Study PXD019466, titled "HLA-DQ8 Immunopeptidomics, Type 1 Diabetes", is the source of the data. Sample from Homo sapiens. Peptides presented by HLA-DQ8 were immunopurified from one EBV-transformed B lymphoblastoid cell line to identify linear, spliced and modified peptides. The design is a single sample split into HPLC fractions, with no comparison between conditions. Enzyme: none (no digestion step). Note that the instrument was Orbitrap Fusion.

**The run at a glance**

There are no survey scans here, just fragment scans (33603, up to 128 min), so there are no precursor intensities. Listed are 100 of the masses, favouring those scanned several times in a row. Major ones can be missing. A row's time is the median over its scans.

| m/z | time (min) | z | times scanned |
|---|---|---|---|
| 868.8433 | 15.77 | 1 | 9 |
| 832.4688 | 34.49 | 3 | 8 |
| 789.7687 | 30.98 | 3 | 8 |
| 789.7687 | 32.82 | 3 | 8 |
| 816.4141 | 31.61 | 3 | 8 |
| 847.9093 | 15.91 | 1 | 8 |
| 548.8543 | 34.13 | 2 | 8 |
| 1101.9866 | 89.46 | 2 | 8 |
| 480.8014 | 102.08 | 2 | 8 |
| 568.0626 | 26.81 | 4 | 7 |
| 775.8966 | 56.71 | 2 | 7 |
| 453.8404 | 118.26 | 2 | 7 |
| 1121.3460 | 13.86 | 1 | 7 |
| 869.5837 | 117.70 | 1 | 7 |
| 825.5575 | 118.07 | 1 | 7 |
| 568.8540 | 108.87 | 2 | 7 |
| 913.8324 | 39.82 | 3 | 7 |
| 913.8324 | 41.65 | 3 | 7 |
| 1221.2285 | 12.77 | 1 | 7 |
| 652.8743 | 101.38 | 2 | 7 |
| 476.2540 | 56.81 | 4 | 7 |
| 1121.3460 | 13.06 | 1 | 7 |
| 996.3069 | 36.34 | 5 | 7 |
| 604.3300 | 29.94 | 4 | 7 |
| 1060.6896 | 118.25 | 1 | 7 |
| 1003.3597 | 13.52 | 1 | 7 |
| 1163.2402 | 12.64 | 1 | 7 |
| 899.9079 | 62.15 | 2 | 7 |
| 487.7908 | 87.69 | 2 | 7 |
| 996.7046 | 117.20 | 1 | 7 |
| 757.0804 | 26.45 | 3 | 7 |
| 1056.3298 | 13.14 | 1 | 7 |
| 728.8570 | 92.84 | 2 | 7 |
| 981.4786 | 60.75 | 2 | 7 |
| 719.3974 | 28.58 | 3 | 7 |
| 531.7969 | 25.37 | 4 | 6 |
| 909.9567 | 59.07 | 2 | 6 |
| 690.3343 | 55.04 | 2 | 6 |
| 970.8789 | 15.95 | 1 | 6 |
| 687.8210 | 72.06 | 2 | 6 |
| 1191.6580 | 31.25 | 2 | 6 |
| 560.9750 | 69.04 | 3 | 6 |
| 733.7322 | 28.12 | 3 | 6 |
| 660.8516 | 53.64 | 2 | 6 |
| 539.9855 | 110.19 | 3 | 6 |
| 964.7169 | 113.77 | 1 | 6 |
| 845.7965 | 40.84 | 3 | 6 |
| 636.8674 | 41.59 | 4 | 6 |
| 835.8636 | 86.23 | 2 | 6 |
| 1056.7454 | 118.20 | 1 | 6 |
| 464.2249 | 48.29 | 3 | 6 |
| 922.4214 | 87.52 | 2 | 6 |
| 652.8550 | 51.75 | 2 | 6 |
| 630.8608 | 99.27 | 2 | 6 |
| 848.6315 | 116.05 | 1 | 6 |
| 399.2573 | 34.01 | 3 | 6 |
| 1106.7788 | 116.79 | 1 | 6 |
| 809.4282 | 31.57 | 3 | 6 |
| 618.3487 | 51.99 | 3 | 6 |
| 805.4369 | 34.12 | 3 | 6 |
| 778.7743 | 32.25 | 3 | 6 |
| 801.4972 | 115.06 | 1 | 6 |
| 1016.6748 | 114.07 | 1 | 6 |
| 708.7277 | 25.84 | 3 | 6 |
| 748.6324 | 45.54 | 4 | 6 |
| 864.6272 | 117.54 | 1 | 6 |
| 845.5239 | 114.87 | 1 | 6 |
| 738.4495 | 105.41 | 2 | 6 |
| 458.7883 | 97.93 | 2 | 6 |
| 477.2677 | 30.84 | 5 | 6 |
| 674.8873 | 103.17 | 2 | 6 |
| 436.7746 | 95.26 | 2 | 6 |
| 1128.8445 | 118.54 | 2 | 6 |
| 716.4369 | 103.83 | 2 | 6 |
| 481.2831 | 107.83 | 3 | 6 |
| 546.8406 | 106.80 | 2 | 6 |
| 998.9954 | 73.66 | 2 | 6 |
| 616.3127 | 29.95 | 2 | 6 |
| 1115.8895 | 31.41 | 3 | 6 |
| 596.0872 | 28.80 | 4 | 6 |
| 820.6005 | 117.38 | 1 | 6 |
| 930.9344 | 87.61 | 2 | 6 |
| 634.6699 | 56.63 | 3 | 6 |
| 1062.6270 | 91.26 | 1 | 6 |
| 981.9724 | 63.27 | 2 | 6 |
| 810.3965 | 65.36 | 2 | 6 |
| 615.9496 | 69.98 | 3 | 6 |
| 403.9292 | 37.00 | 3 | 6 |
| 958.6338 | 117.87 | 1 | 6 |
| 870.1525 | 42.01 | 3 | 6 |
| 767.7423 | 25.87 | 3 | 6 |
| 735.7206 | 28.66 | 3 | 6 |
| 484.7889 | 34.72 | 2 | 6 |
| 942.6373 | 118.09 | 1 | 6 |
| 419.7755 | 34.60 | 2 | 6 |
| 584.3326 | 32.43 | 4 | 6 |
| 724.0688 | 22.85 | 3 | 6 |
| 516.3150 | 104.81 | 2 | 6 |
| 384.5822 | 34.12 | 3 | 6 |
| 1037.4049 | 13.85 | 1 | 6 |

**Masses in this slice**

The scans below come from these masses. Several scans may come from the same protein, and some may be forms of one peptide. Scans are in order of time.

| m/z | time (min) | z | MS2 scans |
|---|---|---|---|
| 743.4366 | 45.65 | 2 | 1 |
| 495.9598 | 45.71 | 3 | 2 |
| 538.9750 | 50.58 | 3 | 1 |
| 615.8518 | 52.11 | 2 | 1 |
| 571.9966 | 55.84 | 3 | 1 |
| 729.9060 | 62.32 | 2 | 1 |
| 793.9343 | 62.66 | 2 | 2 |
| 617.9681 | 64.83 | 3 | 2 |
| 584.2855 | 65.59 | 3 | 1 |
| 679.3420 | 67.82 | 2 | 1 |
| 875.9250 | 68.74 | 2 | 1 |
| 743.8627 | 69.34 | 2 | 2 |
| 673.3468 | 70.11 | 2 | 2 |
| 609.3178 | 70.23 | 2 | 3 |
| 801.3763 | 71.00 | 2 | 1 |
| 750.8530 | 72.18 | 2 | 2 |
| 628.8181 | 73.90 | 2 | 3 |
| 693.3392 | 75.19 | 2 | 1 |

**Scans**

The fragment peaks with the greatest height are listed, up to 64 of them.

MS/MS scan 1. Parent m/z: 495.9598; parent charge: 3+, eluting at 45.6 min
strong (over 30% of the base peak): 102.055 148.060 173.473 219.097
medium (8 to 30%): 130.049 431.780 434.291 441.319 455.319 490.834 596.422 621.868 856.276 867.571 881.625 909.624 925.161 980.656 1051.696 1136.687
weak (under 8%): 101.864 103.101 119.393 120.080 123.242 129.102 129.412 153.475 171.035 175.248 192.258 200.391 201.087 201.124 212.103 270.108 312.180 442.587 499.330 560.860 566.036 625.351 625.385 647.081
Best candidate: VRKIVSLLAASEAE
Match confidence: fairly confident
Source protein: Legumain (LGMN, Q99538)
Annotation: E immonium 102.055 | b2-NH3(2+) 120.080 | y1-H2O 130.049 | y1 148.060 | y2-H2O 201.087 | int. SL 201.124 | y2 219.097 | b8(2+) 455.319 | b9(2+) 490.834 | b11-H2O(2+) 560.860 | b5 596.422 | b12-H2O(2+) 625.385 | a8 881.625 | b8 909.624 | b9 980.656 | b10 1051.696

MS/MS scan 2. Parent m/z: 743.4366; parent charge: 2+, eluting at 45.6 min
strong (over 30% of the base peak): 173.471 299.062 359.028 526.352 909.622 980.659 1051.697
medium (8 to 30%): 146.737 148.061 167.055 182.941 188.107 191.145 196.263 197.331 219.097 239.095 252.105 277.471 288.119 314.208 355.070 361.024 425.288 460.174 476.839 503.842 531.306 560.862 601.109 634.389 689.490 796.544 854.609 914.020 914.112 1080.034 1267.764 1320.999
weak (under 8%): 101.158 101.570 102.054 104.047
The same neutral mass as scan 1, in a different charge state and at about the same time. Shared peaks include scan 1's b8, b9, b10, y1 and y2.
Best candidate: VRKIVSLLAASEAE
Match confidence: fairly confident
Source protein: Legumain (LGMN, Q99538)
Annotation: E immonium 102.054 | y1 148.061 | y2 219.097 | int. ASE 288.119 | int. SLL 314.208 | b10(2+) 526.352 | b11-H2O(2+) 560.862 | b12(2+) 634.389 | b7 796.544 | b8 909.622 | b9 980.659 | b10 1051.697 | b12 1267.764

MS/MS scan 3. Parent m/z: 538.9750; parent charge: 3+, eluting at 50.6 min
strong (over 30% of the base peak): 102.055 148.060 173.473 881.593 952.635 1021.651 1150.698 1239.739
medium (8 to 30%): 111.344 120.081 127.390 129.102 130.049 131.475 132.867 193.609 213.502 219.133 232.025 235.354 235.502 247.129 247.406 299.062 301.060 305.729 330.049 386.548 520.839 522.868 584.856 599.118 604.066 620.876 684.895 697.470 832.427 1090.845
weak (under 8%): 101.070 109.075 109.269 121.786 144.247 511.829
Best candidate: RKIVSLLAASEAEVE
Match confidence: confident
Source protein: Legumain (LGMN, Q99538)
Annotation: E immonium 102.055 | y1-H2O 130.049 | y1 148.060 | y2 247.129 | b11(2+) 584.856 | b13(2+) 684.895 | b6 697.470 | b8 881.593 | b9 952.635 | b10-H2O 1021.651 | b11-H2O 1150.698 | b12 1239.739

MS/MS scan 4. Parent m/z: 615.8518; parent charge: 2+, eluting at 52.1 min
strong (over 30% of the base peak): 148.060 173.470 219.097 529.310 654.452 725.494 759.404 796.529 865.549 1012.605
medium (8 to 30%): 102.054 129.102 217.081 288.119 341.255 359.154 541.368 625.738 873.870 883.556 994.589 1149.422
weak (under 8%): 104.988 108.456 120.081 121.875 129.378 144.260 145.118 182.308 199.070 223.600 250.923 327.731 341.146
Compared with scan 1, this peptide measures about 255.17 Da lighter. Shared peaks include that scan's y1 and y2. Shifted by that mass, divided by the ion's charge: scan 1's b5 to 341.255 (b3 here), b8 to 654.452 (b6 here), b8(2+) to 327.731 (b6(2+) here), b9 to 725.494 (b7 here), b10 to 796.529 (b8 here).
Best candidate: KIVSLLAASEAE
Match confidence: confident
Source protein: Legumain (LGMN, Q99538)
Annotation: E immonium 102.054 | y1 148.060 | int. SE-H2O 199.070 | int. SE 217.081 | y2 219.097 | int. ASE 288.119 | b6(2+) 327.731 | b3 341.255 | int. AASE 359.154 | b5 541.368 | b6 654.452 | b7 725.494 | b8 796.529 | b9-H2O 865.549 | b9 883.556 | b10-H2O 994.589 | b10 1012.605

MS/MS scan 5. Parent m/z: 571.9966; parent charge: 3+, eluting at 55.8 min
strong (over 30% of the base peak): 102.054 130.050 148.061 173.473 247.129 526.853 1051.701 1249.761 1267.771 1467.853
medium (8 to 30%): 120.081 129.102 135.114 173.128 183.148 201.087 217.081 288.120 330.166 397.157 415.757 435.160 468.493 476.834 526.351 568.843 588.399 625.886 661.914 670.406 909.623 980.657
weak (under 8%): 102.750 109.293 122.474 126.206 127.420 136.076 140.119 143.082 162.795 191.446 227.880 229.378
Against scan 3, this peptide measures about 99.06 Da heavier. Shared peaks include that scan's y1 and y2. Shifted by that mass: that scan's b8 to 980.657 (b9 here), b9 to 1051.701 (b10 here).
Best candidate: VRKIVSLLAASEAEVE
Match confidence: fairly confident
Source protein: Legumain (LGMN, Q99538)
Annotation: E immonium 102.054 | b2-NH3(2+) 120.081 | y1-H2O 130.050 | int. AA 143.082 | y1 148.061 | int. EA 201.087 | int. SE 217.081 | y2 247.129 | int. ASE 288.120 | b10(2+) 526.351 | b8 909.623 | b9 980.657 | b10 1051.701 | b12-H2O 1249.761 | b12 1267.771 | b14 1467.853

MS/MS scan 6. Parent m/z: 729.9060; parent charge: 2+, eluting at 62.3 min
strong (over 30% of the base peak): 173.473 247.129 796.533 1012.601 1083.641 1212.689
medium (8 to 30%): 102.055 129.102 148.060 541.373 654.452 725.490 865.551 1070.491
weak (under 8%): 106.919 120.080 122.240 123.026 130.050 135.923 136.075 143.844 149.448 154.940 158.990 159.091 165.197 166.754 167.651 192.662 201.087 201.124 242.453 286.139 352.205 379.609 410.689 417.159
Against scan 3, this peptide measures about 156.11 Da lighter. Shared peaks include scan 3's y1 and y2. Shifted by that mass: scan 3's b6 to 541.373 (b5 here), b8 to 725.490 (b7 here), b9 to 796.533 (b8 here), b12 to 1083.641 (b11 here).
Best candidate: KIVSLLAASEAEVE
Match confidence: confident
Source protein: Legumain (LGMN, Q99538)
Annotation: E immonium 102.055 | y1-H2O 130.050 | y1 148.060 | int. EA 201.087 | int. SL 201.124 | y2 247.129 | int. SEAE 417.159 | b5 541.373 | b6 654.452 | b7 725.490 | b8 796.533 | b9-H2O 865.551 | b10 1012.601 | b11 1083.641 | b12 1212.689

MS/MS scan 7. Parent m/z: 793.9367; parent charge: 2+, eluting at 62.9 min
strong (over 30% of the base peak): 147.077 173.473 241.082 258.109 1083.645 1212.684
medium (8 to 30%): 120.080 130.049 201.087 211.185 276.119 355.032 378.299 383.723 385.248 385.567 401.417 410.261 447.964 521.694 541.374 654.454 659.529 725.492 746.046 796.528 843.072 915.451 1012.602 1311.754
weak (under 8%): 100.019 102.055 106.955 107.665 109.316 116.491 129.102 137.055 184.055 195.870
Relative to scan 6, this peptide measures about 128.06 Da heavier. The peaks in common include scan 6's b5, b6, b7, b8, b10, b11 and b12. Moved by the same mass: scan 6's y1 to 276.119 (y2 here).
Best candidate: KIVSLLAASEAEVEQ
Match confidence: confident
Source protein: Legumain (LGMN, Q99538)
Annotation: E immonium 102.055 | y1-NH3 130.049 | y1 147.077 | int. EA 201.087 | y2-H2O 258.109 | y2 276.119 | b5 541.374 | b6 654.454 | b7 725.492 | b8 796.528 | b10 1012.602 | b11 1083.645 | b12 1212.684 | b13 1311.754

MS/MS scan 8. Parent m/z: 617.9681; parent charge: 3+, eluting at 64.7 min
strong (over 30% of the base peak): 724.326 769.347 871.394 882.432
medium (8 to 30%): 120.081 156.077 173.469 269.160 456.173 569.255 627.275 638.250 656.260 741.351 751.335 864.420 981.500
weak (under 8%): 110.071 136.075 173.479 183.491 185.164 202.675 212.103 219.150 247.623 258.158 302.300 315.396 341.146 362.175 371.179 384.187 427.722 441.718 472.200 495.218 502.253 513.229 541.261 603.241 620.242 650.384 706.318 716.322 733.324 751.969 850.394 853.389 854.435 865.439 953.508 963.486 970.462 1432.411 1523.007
Best candidate: TDHGSTGILVFPNEDLH
Match confidence: confident
Source protein: Legumain (LGMN, Q99538)
Annotation: H immonium 110.071 | F immonium 120.081 | y1 156.077 | int. PN 212.103 | y2 269.160 | int. PNE 341.146 | y3 384.187 | b9(2+) 441.718 | int. PNED 456.173 | int. NEDL 472.200 | y4-H2O 495.218 | y4 513.229 | int. PNEDL 569.255 | y5 627.275 | b7-H2O 638.250 | b7 656.260 | y6-H2O 706.318 | y6 724.326 | a8 741.351 | b8-H2O 751.335 | b8 769.347 | y7-H2O 853.389 | a9 854.435 | b9-H2O 864.420 | y7 871.394 | b9 882.432 | a10 953.508 | b10-H2O 963.486 | y8 970.462 | b10 981.500

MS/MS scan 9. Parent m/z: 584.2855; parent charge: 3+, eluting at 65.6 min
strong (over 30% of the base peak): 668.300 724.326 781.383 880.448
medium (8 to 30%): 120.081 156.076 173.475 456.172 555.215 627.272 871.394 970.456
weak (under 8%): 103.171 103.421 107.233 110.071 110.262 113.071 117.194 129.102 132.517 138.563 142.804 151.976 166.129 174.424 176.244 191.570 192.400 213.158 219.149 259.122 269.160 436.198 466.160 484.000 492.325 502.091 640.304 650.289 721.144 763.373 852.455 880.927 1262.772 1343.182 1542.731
Relative to scan 8, the neutral mass is about 101.05 Da lighter. Shared peaks include that scan's y1, y2, y5, y6, y7 and y8. Moved by the same mass: scan 8's b7 to 555.215 (b6 here), b8 to 668.300 (b7 here), b9 to 781.383 (b8 here), b10 to 880.448 (b9 here).
Best candidate: DHGSTGILVFPNEDLH
Match confidence: confident
Source protein: Legumain (LGMN, Q99538)
Annotation: H immonium 110.071 | F immonium 120.081 | y1 156.076 | int. LV 213.158 | y2 269.160 | y7(2+) 436.198 | int. PNED 456.172 | b6 555.215 | y5 627.272 | a7 640.304 | b7-H2O 650.289 | b7 668.300 | y6 724.326 | b8-H2O 763.373 | b8 781.383 | a9 852.455 | y7 871.394 | b9 880.448 | y8 970.456

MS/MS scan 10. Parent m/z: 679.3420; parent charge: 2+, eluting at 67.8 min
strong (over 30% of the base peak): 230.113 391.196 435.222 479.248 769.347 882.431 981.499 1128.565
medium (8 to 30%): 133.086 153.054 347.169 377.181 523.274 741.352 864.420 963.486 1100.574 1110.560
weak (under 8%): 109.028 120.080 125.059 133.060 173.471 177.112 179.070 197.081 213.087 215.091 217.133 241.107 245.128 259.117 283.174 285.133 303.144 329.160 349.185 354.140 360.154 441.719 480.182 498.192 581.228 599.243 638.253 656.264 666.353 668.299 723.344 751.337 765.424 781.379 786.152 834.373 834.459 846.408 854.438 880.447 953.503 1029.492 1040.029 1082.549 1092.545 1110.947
Compared with scan 8, the neutral mass is about 494.21 Da lighter. Recurring here: scan 8's b7, b8, b9, b9(2+) and b10. Shifted by that mass: scan 8's y5 to 133.060 (y1 here), y6 to 230.113 (y2 here), y7 to 377.181 (y3 here).
Best candidate: TDHGSTGILVFPN
Match confidence: confident
Source protein: Legumain (LGMN, Q99538)
Annotation: F immonium 120.080 | y1 133.060 | y2-NH3 213.087 | int. FP-CO 217.133 | y2 230.113 | int. FP 245.128 | b3 354.140 | y3-NH3 360.154 | y3 377.181 | b9(2+) 441.719 | b5-H2O 480.182 | b5 498.192 | b6-H2O 581.228 | b6 599.243 | b7-H2O 638.253 | b7 656.264 | a8 741.352 | b8-H2O 751.337 | b8 769.347 | a9 854.438 | b9-H2O 864.420 | b9 882.431 | a10 953.503 | b10-H2O 963.486 | b10 981.499 | a11 1100.574 | b11-H2O 1110.560 | b11 1128.565

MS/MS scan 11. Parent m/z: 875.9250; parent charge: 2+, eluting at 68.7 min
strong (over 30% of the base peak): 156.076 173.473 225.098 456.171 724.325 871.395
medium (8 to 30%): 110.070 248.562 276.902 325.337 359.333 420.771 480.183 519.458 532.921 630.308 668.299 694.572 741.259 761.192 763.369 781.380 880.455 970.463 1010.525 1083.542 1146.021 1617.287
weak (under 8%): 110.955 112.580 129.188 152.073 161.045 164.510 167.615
Same neutral mass as scan 9, at another charge, but 3 min later. Recurring here: scan 9's b7, b8, b9, y1, y6, y7 and y8.
Best candidate: DHGSTGILVFPNEDLH
Match confidence: fairly confident
Source protein: Legumain (LGMN, Q99538)
Annotation: H immonium 110.070 | y1 156.076 | a2 225.098 | int. PNED 456.171 | b5-H2O 480.183 | b7 668.299 | y6 724.325 | b8-H2O 763.369 | b8 781.380 | y7 871.395 | b9 880.455 | y8 970.463 | y9 1083.542

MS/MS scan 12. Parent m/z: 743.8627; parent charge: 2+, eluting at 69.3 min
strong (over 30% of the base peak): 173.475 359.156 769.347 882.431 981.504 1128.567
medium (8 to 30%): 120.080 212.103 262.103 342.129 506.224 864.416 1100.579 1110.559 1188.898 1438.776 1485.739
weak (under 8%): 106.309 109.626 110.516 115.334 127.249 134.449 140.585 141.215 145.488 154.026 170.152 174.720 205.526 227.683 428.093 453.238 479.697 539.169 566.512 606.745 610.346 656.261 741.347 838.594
Relative to scan 10, this peptide measures about 129.04 Da heavier. Recurring here: that scan's b7, b8, b9, b10 and b11. Shifted by that mass: that scan's y1 to 262.103 (y2 here), y2 to 359.156 (y3 here), y3 to 506.224 (y4 here).
Best candidate: TDHGSTGILVFPNE
Match confidence: fairly confident
Source protein: Legumain (LGMN, Q99538)
Annotation: F immonium 120.080 | int. PN 212.103 | y2 262.103 | y3-NH3 342.129 | y3 359.156 | y4 506.224 | b7 656.261 | a8 741.347 | b8 769.347 | b9-H2O 864.416 | b9 882.431 | b10 981.504 | a11 1100.579 | b11-H2O 1110.559 | b11 1128.567

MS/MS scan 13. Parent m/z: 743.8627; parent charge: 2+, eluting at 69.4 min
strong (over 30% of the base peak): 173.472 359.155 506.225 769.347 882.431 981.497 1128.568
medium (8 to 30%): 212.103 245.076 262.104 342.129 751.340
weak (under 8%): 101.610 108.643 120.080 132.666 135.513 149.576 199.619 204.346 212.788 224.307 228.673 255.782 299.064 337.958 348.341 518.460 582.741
Same precursor as scan 12 and at about the same time. The peaks in common include that scan's b8, b9, b10, b11, y2, y3 and y4.
Best candidate: TDHGSTGILVFPNE
Match confidence: fairly confident
Source protein: Legumain (LGMN, Q99538)
Annotation: F immonium 120.080 | int. PN 212.103 | y2-NH3 245.076 | y2 262.104 | y3-NH3 342.129 | y3 359.155 | y4 506.225 | b8-H2O 751.340 | b8 769.347 | b9 882.431 | b10 981.497 | b11 1128.568

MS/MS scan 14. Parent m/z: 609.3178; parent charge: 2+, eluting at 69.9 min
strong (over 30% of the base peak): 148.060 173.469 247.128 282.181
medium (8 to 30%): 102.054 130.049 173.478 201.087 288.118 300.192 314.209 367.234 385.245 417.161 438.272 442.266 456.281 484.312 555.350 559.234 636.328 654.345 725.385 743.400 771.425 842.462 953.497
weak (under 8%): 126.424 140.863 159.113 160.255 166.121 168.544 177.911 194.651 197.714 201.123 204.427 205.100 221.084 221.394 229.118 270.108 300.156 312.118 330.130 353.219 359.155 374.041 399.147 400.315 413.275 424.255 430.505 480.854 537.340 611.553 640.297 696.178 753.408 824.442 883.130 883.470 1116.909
Against scan 6, the neutral mass is about 241.18 Da lighter. Shared peaks include that scan's y1 and y2. Moved by the same mass: that scan's b5 to 300.192 (b3 here), b6 to 413.275 (b4 here), b7 to 484.312 (b5 here), b8 to 555.350 (b6 here), b10 to 771.425 (b8 here).
Best candidate: VSLLAASEAEVE
Match confidence: confident
Source protein: Legumain (LGMN, Q99538)
Annotation: E immonium 102.054 | y1-H2O 130.049 | y1 148.060 | a2 159.113 | int. EA 201.087 | int. SL 201.123 | y2-H2O 229.118 | y2 247.128 | int. ASE-H2O 270.108 | b3-H2O 282.181 | int. ASE 288.118 | int. AEV 300.156 | b3 300.192 | int. EAE-H2O 312.118 | int. SLL 314.209 | int. EAE 330.130 | int. AASE 359.155 | int. SLLA 385.245 | b4 413.275 | int. SEAE 417.161 | b5 484.312 | b6-H2O 537.340 | b6 555.350 | b8-H2O 753.408 | b8 771.425 | b9 842.462 | b10-H2O 953.497

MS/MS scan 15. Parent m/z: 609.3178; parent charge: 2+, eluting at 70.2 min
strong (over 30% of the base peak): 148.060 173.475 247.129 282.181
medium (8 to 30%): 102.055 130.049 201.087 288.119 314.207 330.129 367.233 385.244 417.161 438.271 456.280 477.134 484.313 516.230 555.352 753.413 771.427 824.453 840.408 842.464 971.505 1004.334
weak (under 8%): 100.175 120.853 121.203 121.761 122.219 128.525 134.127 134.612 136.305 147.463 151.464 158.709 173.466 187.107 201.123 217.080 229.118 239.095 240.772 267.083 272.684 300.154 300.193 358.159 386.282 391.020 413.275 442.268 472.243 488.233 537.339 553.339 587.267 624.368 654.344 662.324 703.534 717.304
Same precursor as scan 14 and at about the same time. Recurring here: scan 14's b3, b4, b5, b6, b8, b9, y1 and y2.
Best candidate: VSLLAASEAEVE
Match confidence: confident
Source protein: Legumain (LGMN, Q99538)
Annotation: E immonium 102.055 | y1-H2O 130.049 | y1 148.060 | b2 187.107 | int. EA 201.087 | int. SL 201.123 | int. SE 217.080 | y2-H2O 229.118 | y2 247.129 | b3-H2O 282.181 | int. ASE 288.119 | int. AEV 300.154 | b3 300.193 | int. SLL 314.207 | int. EAE 330.129 | y3-H2O 358.159 | int. SLLA 385.244 | b4 413.275 | int. SEAE 417.161 | b5 484.313 | b6-H2O 537.339 | b6 555.352 | b7-H2O 624.368 | b8-H2O 753.413 | b8 771.427 | b9-H2O 824.453 | b9 842.464 | b10 971.505

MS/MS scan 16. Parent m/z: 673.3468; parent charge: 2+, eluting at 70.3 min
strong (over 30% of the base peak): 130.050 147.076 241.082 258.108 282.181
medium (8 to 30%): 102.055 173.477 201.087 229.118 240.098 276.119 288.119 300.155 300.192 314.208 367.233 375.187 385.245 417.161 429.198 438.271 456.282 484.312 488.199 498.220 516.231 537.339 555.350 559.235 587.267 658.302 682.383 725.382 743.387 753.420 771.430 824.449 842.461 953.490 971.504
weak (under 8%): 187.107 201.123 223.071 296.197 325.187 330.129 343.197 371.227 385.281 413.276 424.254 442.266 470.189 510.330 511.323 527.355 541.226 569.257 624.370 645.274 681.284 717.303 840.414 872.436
Compared with scan 14, the neutral mass is about 128.06 Da heavier. Recurring here: scan 14's b3, b4, b5, b6, b8 and b9. Shifted by that mass: scan 14's y1 to 276.119 (y2 here), y2 to 375.187 (y3 here).
Best candidate: VSLLAASEAEVEQ
Match confidence: confident
Source protein: Legumain (LGMN, Q99538)
Annotation: E immonium 102.055 | y1-NH3 130.050 | y1 147.076 | b2 187.107 | int. EA 201.087 | int. SL 201.123 | int. EV 229.118 | y2-H2O 258.108 | y2 276.119 | b3-H2O 282.181 | int. ASE 288.119 | int. SLL-H2O 296.197 | int. AEV 300.155 | b3 300.192 | int. SLL 314.208 | int. EAE 330.129 | int. LAAS 343.197 | y3 375.187 | int. SLLA 385.245 | a4 385.281 | b4 413.276 | int. SEAE 417.161 | int. EAEV 429.198 | b5 484.312 | a6 527.355 | b6-H2O 537.339 | b6 555.350 | b7-H2O 624.370 | b8-H2O 753.420 | b8 771.430 | b9-H2O 824.449 | b9 842.461 | b10-H2O 953.490 | b10 971.504

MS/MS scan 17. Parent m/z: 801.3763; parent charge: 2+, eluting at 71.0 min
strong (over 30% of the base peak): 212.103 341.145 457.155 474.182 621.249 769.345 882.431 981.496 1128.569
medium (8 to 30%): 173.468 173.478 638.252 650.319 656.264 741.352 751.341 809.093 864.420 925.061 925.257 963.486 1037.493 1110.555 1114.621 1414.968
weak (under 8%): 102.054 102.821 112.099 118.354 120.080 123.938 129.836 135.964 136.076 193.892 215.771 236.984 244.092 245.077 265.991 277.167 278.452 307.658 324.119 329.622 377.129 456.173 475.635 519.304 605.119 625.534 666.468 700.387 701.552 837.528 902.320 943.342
Relative to scan 12, this peptide measures about 115.03 Da heavier. The peaks in common include scan 12's b7, b8, b9, b10 and b11. Moved by the same mass: scan 12's y2 to 377.129 (y3 here), y3 to 474.182 (y4 here), y4 to 621.249 (y5 here).
Best candidate: TDHGSTGILVFPNED
Match confidence: fairly confident
Source protein: Legumain (LGMN, Q99538)
Annotation: E immonium 102.054 | F immonium 120.080 | int. PN 212.103 | int. NE 244.092 | y2-H2O 245.077 | int. PNE 341.145 | y3 377.129 | y4-H2O 456.173 | y4-NH3 457.155 | y4 474.182 | y5 621.249 | b7-H2O 638.252 | b7 656.264 | a8 741.352 | b8-H2O 751.341 | b8 769.345 | b9-H2O 864.420 | b9 882.431 | b10-H2O 963.486 | b10 981.496 | b11-H2O 1110.555 | b11 1128.569

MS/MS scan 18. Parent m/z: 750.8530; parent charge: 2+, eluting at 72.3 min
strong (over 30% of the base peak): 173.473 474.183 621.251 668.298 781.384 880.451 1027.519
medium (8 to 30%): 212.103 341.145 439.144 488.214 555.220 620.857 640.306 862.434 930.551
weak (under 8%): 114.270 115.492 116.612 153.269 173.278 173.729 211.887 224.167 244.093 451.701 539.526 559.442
Compared with scan 17, the neutral mass is about 101.05 Da lighter. Shared peaks include scan 17's y4 and y5. Moved by the same mass: that scan's b7 to 555.220 (b6 here), b8 to 668.298 (b7 here), b9 to 781.384 (b8 here), b10 to 880.451 (b9 here), b11 to 1027.519 (b10 here).
Best candidate: DHGSTGILVFPNED
Match confidence: fairly confident
Source protein: Legumain (LGMN, Q99538)
Annotation: int. PN 212.103 | int. NE 244.093 | int. PNE 341.145 | y4 474.183 | int. FPNE 488.214 | b6 555.220 | y5 621.251 | a7 640.306 | b7 668.298 | b8 781.384 | b9-H2O 862.434 | b9 880.451 | b10 1027.519

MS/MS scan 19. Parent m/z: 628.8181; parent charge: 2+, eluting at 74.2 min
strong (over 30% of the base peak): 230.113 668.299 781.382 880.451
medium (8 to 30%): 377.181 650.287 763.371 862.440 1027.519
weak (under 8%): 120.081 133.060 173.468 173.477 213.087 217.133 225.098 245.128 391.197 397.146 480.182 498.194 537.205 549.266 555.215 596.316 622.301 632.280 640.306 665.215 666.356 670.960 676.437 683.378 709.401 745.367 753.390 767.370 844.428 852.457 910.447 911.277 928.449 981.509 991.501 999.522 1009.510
Relative to scan 10, this peptide measures about 101.05 Da lighter. Recurring here: that scan's y1, y2 and y3. Shifted by that mass: that scan's b5 to 397.146 (b4 here), b6 to 498.194 (b5 here), b7 to 555.215 (b6 here), b8 to 668.299 (b7 here), b9 to 781.382 (b8 here).
Best candidate: DHGSTGILVFPN
Match confidence: confident
Source protein: Legumain (LGMN, Q99538)
Annotation: F immonium 120.081 | y1 133.060 | y2-NH3 213.087 | int. FP-CO 217.133 | a2 225.098 | y2 230.113 | int. FP 245.128 | y3 377.181 | b8(2+) 391.197 | b4 397.146 | b5-H2O 480.182 | b5 498.194 | b6-H2O 537.205 | b6 555.215 | a7 640.306 | b7-H2O 650.287 | b7 668.299 | a8 753.390 | b8-H2O 763.371 | b8 781.382 | a9 852.457 | b9-H2O 862.440 | b9 880.451 | a10 999.522 | b10-H2O 1009.510 | b10 1027.519

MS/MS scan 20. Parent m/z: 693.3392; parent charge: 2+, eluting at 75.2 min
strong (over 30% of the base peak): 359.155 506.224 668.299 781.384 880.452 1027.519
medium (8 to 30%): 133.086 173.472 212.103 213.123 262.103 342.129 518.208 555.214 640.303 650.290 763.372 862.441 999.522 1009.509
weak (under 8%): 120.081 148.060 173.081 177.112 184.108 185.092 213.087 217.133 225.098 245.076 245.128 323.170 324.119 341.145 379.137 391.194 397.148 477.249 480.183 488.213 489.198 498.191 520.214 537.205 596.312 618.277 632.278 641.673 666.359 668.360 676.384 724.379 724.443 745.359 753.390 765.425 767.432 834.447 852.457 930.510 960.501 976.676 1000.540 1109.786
Relative to scan 12, the neutral mass is about 101.05 Da lighter. Recurring here: that scan's y2, y3 and y4. Moved by the same mass: scan 12's b7 to 555.214 (b6 here), b8 to 668.299 (b7 here), b9 to 781.384 (b8 here), b10 to 880.452 (b9 here), b11 to 1027.519 (b10 here).
Best candidate: DHGSTGILVFPNE
Match confidence: confident
Source protein: Legumain (LGMN, Q99538)
Annotation: F immonium 120.081 | y1 148.060 | int. PN-CO 184.108 | int. PN 212.103 | int. FP-CO 217.133 | a2 225.098 | y2-NH3 245.076 | int. FP 245.128 | y2 262.103 | y3-H2O 341.145 | y3-NH3 342.129 | y3 359.155 | b4-H2O 379.137 | b8(2+) 391.194 | b4 397.148 | b5-H2O 480.183 | y4-H2O 488.213 | y4-NH3 489.198 | b5 498.191 | y4 506.224 | b6-H2O 537.205 | b6 555.214 | a7 640.303 | b7-H2O 650.290 | b7 668.299 | a8 753.390 | b8-H2O 763.372 | b8 781.384 | a9 852.457 | b9-H2O 862.441 | b9 880.452 | a10 999.522 | b10-H2O 1009.509 | b10 1027.519

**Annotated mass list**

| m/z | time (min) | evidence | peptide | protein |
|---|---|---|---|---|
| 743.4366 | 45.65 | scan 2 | VRKIVSLLAASEAE | LGMN |
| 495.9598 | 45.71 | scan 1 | VRKIVSLLAASEAE | LGMN |
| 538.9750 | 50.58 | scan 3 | RKIVSLLAASEAEVE | LGMN |
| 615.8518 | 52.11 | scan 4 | KIVSLLAASEAE | LGMN |
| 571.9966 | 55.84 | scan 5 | VRKIVSLLAASEAEVE | LGMN |
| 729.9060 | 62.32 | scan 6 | KIVSLLAASEAEVE | LGMN |
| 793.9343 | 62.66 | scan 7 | KIVSLLAASEAEVEQ | LGMN |
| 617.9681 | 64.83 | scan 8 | TDHGSTGILVFPNEDLH | LGMN |
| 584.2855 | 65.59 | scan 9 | DHGSTGILVFPNEDLH | LGMN |
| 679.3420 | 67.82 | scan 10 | TDHGSTGILVFPN | LGMN |
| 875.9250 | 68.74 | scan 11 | DHGSTGILVFPNEDLH | LGMN |
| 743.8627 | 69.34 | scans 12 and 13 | TDHGSTGILVFPNE | LGMN |
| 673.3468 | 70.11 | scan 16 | VSLLAASEAEVEQ | LGMN |
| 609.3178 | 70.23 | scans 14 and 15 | VSLLAASEAEVE | LGMN |
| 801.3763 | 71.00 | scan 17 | TDHGSTGILVFPNED | LGMN |
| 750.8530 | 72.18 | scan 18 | DHGSTGILVFPNED | LGMN |
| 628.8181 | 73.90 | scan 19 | DHGSTGILVFPN | LGMN |
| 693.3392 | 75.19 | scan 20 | DHGSTGILVFPNE | LGMN |

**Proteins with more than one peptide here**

- Scans 1, 2, 3, 4, 5, 6, 7, 8, 9, 10, 11, 12, 13, 14, 15, 16, 17, 18, 19 and 20: 16 peptides of Legumain (LGMN, Q99538). These scans cover residues 146-162 and 349-365 of its 433 residues.